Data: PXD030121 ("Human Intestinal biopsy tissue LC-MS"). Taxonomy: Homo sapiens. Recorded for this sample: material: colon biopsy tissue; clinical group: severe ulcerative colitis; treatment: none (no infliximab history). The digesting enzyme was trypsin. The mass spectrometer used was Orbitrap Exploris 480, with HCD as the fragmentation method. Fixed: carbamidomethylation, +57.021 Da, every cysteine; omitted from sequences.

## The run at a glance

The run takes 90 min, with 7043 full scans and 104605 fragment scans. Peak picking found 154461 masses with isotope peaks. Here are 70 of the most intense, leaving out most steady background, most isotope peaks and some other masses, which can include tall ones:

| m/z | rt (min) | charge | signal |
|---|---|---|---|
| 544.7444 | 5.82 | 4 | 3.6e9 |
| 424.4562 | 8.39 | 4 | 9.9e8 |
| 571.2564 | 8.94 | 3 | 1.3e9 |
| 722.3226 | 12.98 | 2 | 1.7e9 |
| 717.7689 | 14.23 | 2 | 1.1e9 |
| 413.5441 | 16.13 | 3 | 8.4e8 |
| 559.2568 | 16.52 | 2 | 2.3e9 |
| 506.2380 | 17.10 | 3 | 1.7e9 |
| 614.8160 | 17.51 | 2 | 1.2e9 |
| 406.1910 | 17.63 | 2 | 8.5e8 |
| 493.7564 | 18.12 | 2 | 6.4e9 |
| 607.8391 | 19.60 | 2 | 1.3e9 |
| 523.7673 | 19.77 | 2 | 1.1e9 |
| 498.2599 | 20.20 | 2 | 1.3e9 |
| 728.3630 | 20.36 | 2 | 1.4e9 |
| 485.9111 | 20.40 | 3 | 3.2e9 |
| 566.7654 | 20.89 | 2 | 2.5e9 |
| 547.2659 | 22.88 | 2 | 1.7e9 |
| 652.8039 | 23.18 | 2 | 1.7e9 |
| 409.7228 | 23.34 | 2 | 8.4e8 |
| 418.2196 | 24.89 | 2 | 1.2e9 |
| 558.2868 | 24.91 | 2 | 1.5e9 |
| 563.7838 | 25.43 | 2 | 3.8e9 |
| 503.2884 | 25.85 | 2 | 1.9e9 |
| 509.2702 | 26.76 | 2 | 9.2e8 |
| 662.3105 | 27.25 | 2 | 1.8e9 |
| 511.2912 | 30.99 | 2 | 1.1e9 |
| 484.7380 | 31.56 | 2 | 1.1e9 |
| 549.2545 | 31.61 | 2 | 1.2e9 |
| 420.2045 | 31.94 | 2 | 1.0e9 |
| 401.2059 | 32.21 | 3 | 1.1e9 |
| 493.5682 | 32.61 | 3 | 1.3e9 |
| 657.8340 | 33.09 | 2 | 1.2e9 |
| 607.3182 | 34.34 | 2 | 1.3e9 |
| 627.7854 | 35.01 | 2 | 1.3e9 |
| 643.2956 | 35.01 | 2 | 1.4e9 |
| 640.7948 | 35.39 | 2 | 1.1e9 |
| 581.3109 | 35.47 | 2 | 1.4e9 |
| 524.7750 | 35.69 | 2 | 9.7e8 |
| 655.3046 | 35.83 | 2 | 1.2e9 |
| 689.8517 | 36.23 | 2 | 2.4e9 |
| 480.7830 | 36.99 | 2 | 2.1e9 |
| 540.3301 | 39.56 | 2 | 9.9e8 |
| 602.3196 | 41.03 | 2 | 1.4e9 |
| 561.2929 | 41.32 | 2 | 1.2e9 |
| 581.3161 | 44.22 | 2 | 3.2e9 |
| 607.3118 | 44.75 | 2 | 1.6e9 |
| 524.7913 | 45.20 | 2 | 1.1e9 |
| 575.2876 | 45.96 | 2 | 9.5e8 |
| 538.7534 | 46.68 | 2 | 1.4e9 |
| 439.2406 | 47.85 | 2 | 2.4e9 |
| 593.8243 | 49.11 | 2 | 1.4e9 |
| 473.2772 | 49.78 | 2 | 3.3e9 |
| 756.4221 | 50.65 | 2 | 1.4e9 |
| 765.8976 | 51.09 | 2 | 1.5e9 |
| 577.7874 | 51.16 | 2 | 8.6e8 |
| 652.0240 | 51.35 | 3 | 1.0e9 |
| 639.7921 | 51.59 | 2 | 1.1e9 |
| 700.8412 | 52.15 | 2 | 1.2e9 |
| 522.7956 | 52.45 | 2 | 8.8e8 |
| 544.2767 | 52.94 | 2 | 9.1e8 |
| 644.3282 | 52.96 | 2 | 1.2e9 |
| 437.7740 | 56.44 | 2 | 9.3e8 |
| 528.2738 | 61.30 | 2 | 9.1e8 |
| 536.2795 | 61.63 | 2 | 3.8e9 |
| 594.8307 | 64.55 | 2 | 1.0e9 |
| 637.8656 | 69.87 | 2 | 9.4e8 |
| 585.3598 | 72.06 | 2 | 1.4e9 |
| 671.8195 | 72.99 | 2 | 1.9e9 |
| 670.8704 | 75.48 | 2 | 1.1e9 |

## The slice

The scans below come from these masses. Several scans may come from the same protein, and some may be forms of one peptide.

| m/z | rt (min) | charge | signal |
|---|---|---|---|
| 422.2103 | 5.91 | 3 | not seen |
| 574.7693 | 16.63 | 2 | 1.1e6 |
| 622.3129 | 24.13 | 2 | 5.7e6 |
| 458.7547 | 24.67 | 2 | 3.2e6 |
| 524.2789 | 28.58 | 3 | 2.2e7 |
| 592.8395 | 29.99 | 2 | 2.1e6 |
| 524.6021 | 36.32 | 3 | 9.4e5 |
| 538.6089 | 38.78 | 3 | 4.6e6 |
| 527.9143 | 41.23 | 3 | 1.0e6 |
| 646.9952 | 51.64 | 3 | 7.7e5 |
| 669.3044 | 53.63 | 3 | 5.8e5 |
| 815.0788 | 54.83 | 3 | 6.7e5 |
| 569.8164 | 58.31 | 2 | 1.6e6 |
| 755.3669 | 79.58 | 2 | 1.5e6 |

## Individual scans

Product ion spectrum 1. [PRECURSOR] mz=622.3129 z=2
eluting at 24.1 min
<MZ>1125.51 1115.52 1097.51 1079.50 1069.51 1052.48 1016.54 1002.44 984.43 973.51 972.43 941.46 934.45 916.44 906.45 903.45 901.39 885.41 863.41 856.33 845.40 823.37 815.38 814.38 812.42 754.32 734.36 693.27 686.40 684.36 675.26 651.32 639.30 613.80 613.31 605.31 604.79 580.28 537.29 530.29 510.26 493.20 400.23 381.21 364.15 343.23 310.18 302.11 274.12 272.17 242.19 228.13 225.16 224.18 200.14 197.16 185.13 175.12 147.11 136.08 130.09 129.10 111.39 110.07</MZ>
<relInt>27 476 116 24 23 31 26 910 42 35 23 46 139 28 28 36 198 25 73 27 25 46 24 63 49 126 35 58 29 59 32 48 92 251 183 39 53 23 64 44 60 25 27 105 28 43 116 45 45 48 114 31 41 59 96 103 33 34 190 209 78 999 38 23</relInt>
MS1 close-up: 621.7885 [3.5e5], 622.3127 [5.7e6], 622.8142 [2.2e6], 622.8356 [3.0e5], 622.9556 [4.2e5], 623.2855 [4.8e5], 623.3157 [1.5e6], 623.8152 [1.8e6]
What each peak is:
mz,ion
147.11,y1
310.18,y2
381.21,y3
510.26,y4
639.30,y5
754.32,y6
901.39,y7
1002.44,y8
1115.52,y9
242.19,b2
343.23,b3
734.36,b6
863.41,b7
934.45,b8
1097.51,b9
129.10,y1-18
130.09,y1-17
984.43,y8-18
224.18,b2-18
225.16,b2-17
845.40,b7-18
916.44,b8-18
1079.50,b9-18
1069.51,a9
613.31,prec-18^2
613.80,prec-17^2
364.15,internal TFD
136.08,imm. Y
Peptide call: KLTFDEEAYK
Est. probability: 0.99
From: Protein HTATIP2 (HTATIP2, Q9BUP3)
Probable co-eluting peptide: DWEQFHQPR/2 at m/z 621.78, with y1 175.12, y2 272.17, b2 302.11, y3 400.23, y4 537.29, y5 684.36, y7 941.46

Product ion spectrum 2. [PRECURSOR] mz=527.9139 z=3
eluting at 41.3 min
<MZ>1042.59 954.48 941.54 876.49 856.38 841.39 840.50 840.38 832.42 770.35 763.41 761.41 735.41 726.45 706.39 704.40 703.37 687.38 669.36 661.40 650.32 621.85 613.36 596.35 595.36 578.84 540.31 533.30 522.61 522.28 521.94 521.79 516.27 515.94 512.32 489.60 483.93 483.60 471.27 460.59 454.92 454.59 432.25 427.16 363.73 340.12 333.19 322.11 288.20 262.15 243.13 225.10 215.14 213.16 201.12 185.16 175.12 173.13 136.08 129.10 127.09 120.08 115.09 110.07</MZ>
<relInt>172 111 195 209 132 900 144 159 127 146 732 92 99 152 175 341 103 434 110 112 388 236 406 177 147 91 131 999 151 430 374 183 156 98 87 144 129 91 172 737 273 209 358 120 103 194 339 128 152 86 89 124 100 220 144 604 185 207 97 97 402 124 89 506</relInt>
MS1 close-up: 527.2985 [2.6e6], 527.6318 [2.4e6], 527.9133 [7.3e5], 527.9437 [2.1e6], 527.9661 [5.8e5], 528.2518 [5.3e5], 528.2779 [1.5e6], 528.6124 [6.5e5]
What each peak is:
mz,ion
175.12,y1
288.20,y2
703.37,y6
832.42,y7
115.09,a2
120.08,imm. F
Peptide call: AASGFNAMEDAQTLR
Est. probability: 0.90
From: Annexin A4 (ANXA4, P09525)

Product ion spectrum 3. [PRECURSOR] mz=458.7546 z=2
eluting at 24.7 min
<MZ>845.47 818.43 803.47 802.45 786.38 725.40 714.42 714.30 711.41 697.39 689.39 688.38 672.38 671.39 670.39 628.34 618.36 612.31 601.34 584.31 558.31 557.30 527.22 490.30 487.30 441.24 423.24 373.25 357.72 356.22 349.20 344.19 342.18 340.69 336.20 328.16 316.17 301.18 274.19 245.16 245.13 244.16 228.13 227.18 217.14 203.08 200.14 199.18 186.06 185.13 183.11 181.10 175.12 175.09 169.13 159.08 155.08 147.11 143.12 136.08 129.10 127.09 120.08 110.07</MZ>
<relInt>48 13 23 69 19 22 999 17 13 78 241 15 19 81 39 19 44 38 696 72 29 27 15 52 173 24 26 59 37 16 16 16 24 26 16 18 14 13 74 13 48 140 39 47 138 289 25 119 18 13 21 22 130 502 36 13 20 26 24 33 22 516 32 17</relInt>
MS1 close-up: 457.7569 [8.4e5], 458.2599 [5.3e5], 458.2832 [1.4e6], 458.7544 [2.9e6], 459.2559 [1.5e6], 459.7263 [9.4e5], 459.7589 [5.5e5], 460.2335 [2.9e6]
What each peak is:
mz,ion
175.12,y1
274.19,y2
373.25,y3
487.30,y4
601.34,y5
301.18,y5^2
714.42,y6
357.72,y6^2
845.47,y7
423.24,y7^2
203.08,b2
316.17,b3
584.31,y5-17
697.39,y6-17
349.20,y6-17^2
527.22,b5-17
175.09,a2
200.14,internal LN-28
217.14,internal ML-28
228.13,internal LN
245.13,internal ML
328.16,internal NNV
342.18,internal LNN
Peptide call: AMLNNVVR
Est. probability: 0.99
From: Protein HTATIP2 (HTATIP2, Q9BUP3)

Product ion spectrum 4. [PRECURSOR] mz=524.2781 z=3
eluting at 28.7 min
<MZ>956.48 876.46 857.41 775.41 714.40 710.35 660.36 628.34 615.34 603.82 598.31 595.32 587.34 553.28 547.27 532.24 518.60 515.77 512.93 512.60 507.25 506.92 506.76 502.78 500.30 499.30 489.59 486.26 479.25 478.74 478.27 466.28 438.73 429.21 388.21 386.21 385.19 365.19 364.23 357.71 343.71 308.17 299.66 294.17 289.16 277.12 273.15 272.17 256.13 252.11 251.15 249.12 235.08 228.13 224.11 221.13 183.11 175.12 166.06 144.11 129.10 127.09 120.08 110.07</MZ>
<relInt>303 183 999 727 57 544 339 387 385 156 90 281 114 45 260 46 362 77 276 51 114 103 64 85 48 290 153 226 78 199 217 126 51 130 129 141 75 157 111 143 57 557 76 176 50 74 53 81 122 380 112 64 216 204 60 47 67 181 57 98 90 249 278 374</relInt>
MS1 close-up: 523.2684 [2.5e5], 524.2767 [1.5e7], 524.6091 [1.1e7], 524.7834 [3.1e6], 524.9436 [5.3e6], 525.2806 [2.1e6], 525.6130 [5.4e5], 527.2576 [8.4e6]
What each peak is:
mz,ion
175.12,y1
466.28,y3
595.32,y4
710.35,y5
857.41,y6
429.21,y6^2
956.48,y7
478.74,y7^2
547.27,y8^2
603.82,y9^2
660.36,y10^2
486.26,y11^3
252.11,b2
365.19,b3
478.27,b4
615.34,b5
308.17,b5^2
714.40,b6
357.71,b6^2
553.28,b9^2
289.16,y4-18^2
235.08,b2-17
598.31,b5-17
299.66,b5-17^2
224.11,a2
587.34,a5
518.60,prec-17^3
251.15,internal HL
364.23,internal HLL
110.07,imm. H
120.08,imm. F
Peptide call: NHLLHVFDEYKR
Est. probability: 0.90
From: Annexin A4 (ANXA4, P09525)

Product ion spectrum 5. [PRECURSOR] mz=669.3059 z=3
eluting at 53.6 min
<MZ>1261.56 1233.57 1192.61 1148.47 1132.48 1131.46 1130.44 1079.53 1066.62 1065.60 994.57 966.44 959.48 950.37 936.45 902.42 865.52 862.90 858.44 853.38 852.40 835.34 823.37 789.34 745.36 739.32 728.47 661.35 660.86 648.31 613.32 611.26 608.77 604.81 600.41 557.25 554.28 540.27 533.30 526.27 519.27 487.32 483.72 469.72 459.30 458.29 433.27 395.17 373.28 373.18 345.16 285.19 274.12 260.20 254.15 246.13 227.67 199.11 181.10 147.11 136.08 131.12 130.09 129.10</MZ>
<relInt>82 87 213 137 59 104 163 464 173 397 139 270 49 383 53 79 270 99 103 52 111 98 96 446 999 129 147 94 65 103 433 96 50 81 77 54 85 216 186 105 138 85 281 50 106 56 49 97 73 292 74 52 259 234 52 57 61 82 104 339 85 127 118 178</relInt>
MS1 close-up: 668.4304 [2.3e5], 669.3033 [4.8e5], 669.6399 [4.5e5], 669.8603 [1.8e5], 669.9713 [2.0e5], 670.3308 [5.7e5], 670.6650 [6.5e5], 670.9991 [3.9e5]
What each peak is:
mz,ion
519.27,y4
648.31,y5
745.36,y6
373.18,y6^2
858.44,y7
959.48,y8
557.25,b5
835.34,b7
950.37,b8
1148.47,b10
1261.56,b11
1130.44,b10-18
136.08,imm. Y
Peptide call: DRGPMYDDPTLPEGWTR
Est. probability: 0.99
From: Methyl-CpG-binding protein 2 (MECP2, P51608)

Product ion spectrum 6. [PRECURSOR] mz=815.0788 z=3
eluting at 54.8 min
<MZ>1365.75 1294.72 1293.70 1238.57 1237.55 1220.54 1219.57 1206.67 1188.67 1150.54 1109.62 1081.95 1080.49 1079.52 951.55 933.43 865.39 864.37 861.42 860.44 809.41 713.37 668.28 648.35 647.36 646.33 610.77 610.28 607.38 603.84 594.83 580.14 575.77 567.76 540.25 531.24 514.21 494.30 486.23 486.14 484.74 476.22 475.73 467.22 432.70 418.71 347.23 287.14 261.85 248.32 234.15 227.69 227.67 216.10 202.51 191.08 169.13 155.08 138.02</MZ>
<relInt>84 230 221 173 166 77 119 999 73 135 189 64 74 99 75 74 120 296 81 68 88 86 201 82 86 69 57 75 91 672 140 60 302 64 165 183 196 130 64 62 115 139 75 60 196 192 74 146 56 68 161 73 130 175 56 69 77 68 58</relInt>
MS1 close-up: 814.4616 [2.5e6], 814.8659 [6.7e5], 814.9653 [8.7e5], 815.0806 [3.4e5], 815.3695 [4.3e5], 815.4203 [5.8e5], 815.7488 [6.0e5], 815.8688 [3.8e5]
What each peak is:
mz,ion
234.15,y2
347.23,y3
494.30,y4
607.38,y5
951.55,y9
1109.62,y11
1206.67,y12
603.84,y12^2
1293.70,y13
647.36,y13^2
514.21,b5
668.28,b7
432.70,b9^2
476.22,b10^2
540.25,b11^2
1150.54,b12
575.77,b12^2
1237.55,b13
1188.67,y12-18
933.43,b10-18
467.22,b10-18^2
531.24,b11-18^2
1220.54,b13-17
610.28,b13-18^2
610.77,b13-17^2
191.08,a2
809.41,prec-17^3
155.08,internal PG
216.10,internal SQ
287.14,internal SQA
Peptide call: SMAHSPGPVSQASPGTSSAVLFLSK
Est. probability: 0.99
From: [F-actin]-monooxygenase MICAL1 (MICAL1, Q8TDZ2)

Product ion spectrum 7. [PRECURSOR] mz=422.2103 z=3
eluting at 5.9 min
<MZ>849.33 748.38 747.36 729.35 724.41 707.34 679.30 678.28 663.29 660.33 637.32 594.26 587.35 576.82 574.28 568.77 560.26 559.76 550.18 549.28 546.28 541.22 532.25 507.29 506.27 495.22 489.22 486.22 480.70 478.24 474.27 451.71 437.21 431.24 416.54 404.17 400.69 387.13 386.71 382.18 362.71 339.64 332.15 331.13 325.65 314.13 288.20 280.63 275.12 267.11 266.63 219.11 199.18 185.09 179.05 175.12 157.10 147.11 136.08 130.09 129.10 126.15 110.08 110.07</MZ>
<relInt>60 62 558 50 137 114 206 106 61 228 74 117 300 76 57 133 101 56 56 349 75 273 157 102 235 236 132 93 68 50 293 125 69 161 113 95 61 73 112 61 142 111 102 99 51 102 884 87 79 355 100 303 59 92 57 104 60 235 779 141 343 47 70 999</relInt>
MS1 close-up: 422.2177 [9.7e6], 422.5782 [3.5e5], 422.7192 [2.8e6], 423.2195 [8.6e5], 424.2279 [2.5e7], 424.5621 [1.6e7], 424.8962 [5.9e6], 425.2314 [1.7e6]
What each peak is:
mz,ion
175.12,y1
288.20,y2
474.27,y4
587.35,y5
724.41,y6
362.71,y6^2
431.24,y7^2
568.77,y9^2
541.22,b4
678.28,b5
339.64,b5^2
489.22,b8^2
559.76,y9-18^2
560.26,y9-17^2
387.13,b3-17
331.13,b5-17^2
480.70,b8-17^2
416.54,prec-17^3
110.07,imm. H
Peptide call: KCDHHIADLR
Est. probability: 0.99
From: Growth arrest-specific protein 7 (GAS7, O60861)

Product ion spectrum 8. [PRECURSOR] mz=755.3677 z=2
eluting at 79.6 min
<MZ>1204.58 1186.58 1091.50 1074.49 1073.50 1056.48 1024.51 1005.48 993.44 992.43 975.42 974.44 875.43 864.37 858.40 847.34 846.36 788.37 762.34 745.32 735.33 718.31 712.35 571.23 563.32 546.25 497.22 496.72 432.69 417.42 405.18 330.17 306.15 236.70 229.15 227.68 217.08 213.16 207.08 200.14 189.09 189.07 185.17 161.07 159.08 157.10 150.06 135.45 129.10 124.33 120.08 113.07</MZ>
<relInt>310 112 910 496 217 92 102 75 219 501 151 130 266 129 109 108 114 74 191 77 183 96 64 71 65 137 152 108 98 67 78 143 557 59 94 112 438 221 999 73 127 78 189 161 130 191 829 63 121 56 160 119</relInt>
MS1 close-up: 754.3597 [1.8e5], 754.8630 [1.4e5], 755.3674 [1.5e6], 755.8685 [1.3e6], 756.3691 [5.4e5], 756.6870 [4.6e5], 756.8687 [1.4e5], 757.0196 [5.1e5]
What each peak is:
mz,ion
150.06,y1
207.08,y2
306.15,y3
217.08,b2
330.17,b3
735.33,b7
864.37,b8
992.43,b9
1091.50,b10
1204.58,b11
189.07,y2-18
718.31,b7-17
846.36,b8-18
847.34,b8-17
1073.50,b10-18
1186.58,b11-18
189.09,a2
129.10,internal VG-28
157.10,internal VG
185.17,internal VI-28
213.16,internal VI
405.18,internal FEQ
120.08,imm. F
Peptide call: SELSGNFEQVIVGM
Est. probability: 0.99
From: Annexin A4 (ANXA4, P09525)

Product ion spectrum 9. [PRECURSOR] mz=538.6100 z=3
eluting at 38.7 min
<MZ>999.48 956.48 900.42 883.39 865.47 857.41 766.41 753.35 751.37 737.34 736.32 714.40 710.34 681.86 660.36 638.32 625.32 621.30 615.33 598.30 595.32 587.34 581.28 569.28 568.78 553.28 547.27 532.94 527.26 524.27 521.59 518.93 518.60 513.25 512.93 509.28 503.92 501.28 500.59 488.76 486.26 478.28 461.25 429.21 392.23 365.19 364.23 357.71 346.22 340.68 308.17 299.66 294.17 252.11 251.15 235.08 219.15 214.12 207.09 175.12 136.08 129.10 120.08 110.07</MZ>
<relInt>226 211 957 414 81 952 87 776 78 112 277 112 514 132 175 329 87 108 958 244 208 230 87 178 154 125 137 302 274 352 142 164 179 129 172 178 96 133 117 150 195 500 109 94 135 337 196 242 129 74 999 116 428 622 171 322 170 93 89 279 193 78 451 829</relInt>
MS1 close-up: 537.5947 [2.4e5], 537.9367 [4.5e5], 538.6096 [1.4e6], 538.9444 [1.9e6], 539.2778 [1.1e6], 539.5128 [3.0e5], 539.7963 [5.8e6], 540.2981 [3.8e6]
Against scan 4, the neutral mass is about 43.00 Da heavier. Shared peaks include scan 4's b3, b4, b5, b5^2, b6, b6^2, b9^2 and y1. Shifted by that mass: that scan's y3 to 509.28, y4 to 638.32, y5 to 753.35, y6 to 900.42, y7 to 999.48.
What each peak is:
mz,ion
175.12,y1
346.22,y2
509.28,y3
638.32,y4
753.35,y5
900.42,y6
999.48,y7
568.78,y8^2
625.32,y9^2
681.86,y10^2
500.59,y11^3
252.11,b2
365.19,b3
478.28,b4
615.33,b5
308.17,b5^2
714.40,b6
357.71,b6^2
488.76,b8^2
553.28,b9^2
621.30,y4-17
736.32,y5-17
883.39,y6-17
235.08,b2-17
461.25,b4-17
598.30,b5-17
299.66,b5-17^2
587.34,a5
532.94,prec-17^3
251.15,internal HL
364.23,internal HLL
110.07,imm. H
120.08,imm. F
136.08,imm. Y
569.28,y8^2 iso1
Peptide call: NHLLHVFDEYK(+43.01)R
Est. probability: 0.90
From: Annexin A4 (ANXA4, P09525)

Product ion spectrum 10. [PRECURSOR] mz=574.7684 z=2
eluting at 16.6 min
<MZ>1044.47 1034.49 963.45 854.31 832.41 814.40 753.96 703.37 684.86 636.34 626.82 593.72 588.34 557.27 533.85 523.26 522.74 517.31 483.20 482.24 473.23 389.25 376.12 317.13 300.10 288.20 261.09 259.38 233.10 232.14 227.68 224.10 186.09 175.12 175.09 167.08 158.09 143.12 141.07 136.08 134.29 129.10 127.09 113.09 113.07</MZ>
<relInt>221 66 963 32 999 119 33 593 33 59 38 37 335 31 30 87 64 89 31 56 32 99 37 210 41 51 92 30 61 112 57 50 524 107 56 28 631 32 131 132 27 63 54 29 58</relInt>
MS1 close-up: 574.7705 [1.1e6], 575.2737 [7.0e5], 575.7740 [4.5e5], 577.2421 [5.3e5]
Relative to scan 2, this peptide measures about 433.20 Da lighter. The peaks in common include that scan's y1, y2, y6 and y7.
What each peak is:
mz,ion
175.12,y1
288.20,y2
389.25,y3
517.31,y4
588.34,y5
703.37,y6
832.41,y7
963.45,y8
482.24,y8^2
1034.49,y9
186.09,b2
317.13,b3
814.40,y7-18
473.23,y8-18^2
300.10,b3-17
158.09,a2
233.10,internal ME-28
261.09,internal ME
376.12,internal MED
Peptide call: NAMEDAQTLR
Est. probability: 0.99
From: Annexin A4 (ANXA4, P09525)

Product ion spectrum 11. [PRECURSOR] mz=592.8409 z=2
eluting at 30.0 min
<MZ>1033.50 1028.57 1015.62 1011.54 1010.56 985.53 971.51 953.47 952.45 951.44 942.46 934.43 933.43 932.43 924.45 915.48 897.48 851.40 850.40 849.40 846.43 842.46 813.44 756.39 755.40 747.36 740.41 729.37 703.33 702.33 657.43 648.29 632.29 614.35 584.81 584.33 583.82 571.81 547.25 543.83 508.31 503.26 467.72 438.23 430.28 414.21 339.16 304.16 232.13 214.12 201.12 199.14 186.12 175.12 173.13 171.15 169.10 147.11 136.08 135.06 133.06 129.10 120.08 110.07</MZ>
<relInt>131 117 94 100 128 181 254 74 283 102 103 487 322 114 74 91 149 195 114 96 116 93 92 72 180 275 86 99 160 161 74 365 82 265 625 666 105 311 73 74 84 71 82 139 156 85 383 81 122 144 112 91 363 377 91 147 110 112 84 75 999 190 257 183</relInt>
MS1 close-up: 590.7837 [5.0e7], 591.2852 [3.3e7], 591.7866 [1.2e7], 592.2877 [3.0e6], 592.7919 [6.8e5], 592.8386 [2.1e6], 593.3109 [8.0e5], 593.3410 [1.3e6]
What each peak is:
mz,ion
175.12,y1
430.28,y4
915.48,y8
1028.57,y9
755.40,b6
897.48,b8
1010.56,b9
1011.54,y9-17
584.33,prec-17^2
Peptide call: RLNEIEAALR
Est. probability: 0.99
From: [F-actin]-monooxygenase MICAL1 (MICAL1, Q8TDZ2)

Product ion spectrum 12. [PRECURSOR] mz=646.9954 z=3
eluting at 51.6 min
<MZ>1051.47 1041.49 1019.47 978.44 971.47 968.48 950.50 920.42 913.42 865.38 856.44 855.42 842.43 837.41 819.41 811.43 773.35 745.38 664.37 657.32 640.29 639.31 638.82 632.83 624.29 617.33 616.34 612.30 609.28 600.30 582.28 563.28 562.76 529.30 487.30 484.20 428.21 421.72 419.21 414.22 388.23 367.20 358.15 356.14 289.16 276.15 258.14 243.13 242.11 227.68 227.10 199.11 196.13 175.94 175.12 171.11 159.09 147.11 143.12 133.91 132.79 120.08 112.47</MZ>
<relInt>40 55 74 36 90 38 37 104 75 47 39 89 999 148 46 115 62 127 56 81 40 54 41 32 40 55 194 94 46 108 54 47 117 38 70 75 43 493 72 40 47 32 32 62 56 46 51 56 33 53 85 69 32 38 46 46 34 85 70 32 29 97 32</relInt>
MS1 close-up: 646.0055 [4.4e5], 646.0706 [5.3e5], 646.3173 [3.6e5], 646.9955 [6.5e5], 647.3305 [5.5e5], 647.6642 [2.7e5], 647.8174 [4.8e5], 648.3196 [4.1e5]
What each peak is:
mz,ion
175.12,y1
289.16,y2
388.23,y3
487.30,y4
616.34,y5
745.38,y6
842.43,y7
421.72,y7^2
971.47,y8
600.30,b6
657.32,b7
855.42,b9
632.83,y11-18^2
582.28,b6-18
639.31,b7-18
640.29,b7-17
837.41,b9-18
950.50,b10-18
143.12,internal LG-28
171.11,internal LG
199.11,internal PT
227.10,internal EP
243.13,internal LE
258.14,internal SLG
356.14,internal EPE
Peptide call: NPSTSLGPTLEPEEVVNR
Est. probability: 0.99
From: Estradiol 17-beta-dehydrogenase 11 (HSD17B11, Q8NBQ5)

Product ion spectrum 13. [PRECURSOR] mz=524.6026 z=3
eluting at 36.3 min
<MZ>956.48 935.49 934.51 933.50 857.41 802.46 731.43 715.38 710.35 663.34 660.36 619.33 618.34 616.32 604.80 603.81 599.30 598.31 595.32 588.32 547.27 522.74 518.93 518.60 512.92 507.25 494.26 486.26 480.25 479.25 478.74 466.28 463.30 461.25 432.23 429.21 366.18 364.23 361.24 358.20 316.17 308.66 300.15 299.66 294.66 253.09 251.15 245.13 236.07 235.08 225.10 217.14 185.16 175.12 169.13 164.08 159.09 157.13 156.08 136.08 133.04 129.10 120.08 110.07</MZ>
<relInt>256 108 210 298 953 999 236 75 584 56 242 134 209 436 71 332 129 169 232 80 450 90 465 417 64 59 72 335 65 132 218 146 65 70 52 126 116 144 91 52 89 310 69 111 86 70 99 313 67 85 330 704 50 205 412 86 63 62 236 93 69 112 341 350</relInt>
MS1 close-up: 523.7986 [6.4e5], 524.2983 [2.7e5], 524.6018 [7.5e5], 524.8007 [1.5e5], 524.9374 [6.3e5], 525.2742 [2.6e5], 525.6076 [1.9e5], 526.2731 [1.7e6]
Compared with scan 4, the neutral mass is about 0.97 Da heavier. The peaks in common include that scan's y6, y6^2, y7, y7^2, y8^2, y9^2, y10^2 and y11^3. Moved by the same mass, divided by the ion's charge: that scan's b4 to 479.25, b5 to 616.32, b5^2 to 308.66, b6 to 715.38, b6^2 to 358.20.
What each peak is:
mz,ion
175.12,y1
466.28,y3
595.32,y4
710.35,y5
857.41,y6
429.21,y6^2
956.48,y7
478.74,y7^2
547.27,y8^2
603.81,y9^2
660.36,y10^2
486.26,y11^3
253.09,b2
366.18,b3
479.25,b4
616.32,b5
308.66,b5^2
715.38,b6
358.20,b6^2
235.08,b2-18
236.07,b2-17
461.25,b4-18
598.31,b5-18
299.66,b5-18^2
300.15,b5-17^2
225.10,a2
588.32,a5
518.60,prec-18^3
518.93,prec-17^3
251.15,internal HL
364.23,internal HLL
463.30,internal LLHV
110.07,imm. H
120.08,imm. F
136.08,imm. Y
Peptide call: N(+0.98)HLLHVFDEYKR
Est. probability: 0.99
From: Annexin A4 (ANXA4, P09525)

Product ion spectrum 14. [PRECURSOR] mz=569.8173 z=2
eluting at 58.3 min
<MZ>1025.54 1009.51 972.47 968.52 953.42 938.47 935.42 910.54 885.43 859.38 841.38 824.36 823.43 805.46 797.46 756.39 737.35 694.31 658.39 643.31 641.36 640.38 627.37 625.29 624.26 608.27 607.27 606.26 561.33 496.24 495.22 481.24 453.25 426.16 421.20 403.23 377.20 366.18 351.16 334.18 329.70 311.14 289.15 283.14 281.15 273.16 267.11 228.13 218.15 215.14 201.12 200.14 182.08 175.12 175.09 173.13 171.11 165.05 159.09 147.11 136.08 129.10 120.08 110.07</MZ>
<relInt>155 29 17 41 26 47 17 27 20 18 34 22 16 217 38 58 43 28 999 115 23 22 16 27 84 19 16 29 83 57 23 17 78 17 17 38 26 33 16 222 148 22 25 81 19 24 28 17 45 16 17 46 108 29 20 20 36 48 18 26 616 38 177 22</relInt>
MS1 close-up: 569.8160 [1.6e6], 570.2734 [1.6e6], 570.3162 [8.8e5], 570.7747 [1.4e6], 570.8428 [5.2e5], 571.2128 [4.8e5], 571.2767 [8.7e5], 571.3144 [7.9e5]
What each peak is:
mz,ion
175.12,y1
658.39,y6
329.70,y6^2
805.46,y7
403.23,y7^2
968.52,y8
1025.54,y9
171.11,b2
334.18,b3
481.24,b4
640.38,y6-18
641.36,y6-17
453.25,a4
173.13,internal SI-28
201.12,internal SI
283.14,internal YF-28
311.14,internal YF
120.08,imm. F
136.08,imm. Y
Peptide call: LGYFPSSIVR
Est. probability: 0.99
From: Melanoma-derived growth regulatory protein (MIA, Q16674)
Probable co-eluting peptide: EHVEEISELFYDAK/3 at m/z 570.27, with y1 147.11, y2 218.15, b2 267.11, b3 366.18, b4 495.22, y4 496.24, b5 624.26, y5 643.31, b6 737.35, y6 756.39, b8 953.42, y8 972.47

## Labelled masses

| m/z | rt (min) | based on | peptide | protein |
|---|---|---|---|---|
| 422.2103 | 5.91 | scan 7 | KCDHHIADLR | GAS7 |
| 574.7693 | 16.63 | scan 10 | NAMEDAQTLR | ANXA4 |
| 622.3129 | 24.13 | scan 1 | KLTFDEEAYK | HTATIP2 |
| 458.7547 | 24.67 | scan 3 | AMLNNVVR | HTATIP2 |
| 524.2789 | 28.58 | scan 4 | NHLLHVFDEYKR | ANXA4 |
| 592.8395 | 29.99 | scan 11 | RLNEIEAALR | MICAL1 |
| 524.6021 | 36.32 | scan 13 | N(+0.98)HLLHVFDEYKR | ANXA4 |
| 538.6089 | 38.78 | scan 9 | NHLLHVFDEYK(+43.01)R | ANXA4 |
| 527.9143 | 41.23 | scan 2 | AASGFNAMEDAQTLR | ANXA4 |
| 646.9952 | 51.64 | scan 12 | NPSTSLGPTLEPEEVVNR | HSD17B11 |
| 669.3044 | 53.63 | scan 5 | DRGPMYDDPTLPEGWTR | MECP2 |
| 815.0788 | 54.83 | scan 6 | SMAHSPGPVSQASPGTSSAVLFLSK | MICAL1 |
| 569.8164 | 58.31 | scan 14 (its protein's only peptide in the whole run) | LGYFPSSIVR | MIA (rests on one peptide) |
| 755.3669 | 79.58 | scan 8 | SELSGNFEQVIVGM | ANXA4 |

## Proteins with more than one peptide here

- Scans 1 and 3: 2 peptides of Protein HTATIP2 (HTATIP2, Q9BUP3). These scans cover residues 54-63 and 209-216 of its 242 residues.
- Scans 2, 4, 8, 9, 10 and 13: 4 peptides of Annexin A4 (ANXA4, P09525). These scans cover residues 10-24, 70-83 and 203-214 of its 319 residues.
- Scans 6 and 11: 2 peptides of [F-actin]-monooxygenase MICAL1 (MICAL1, Q8TDZ2). These scans cover residues 613-637 and 934-943 of its 1067 residues.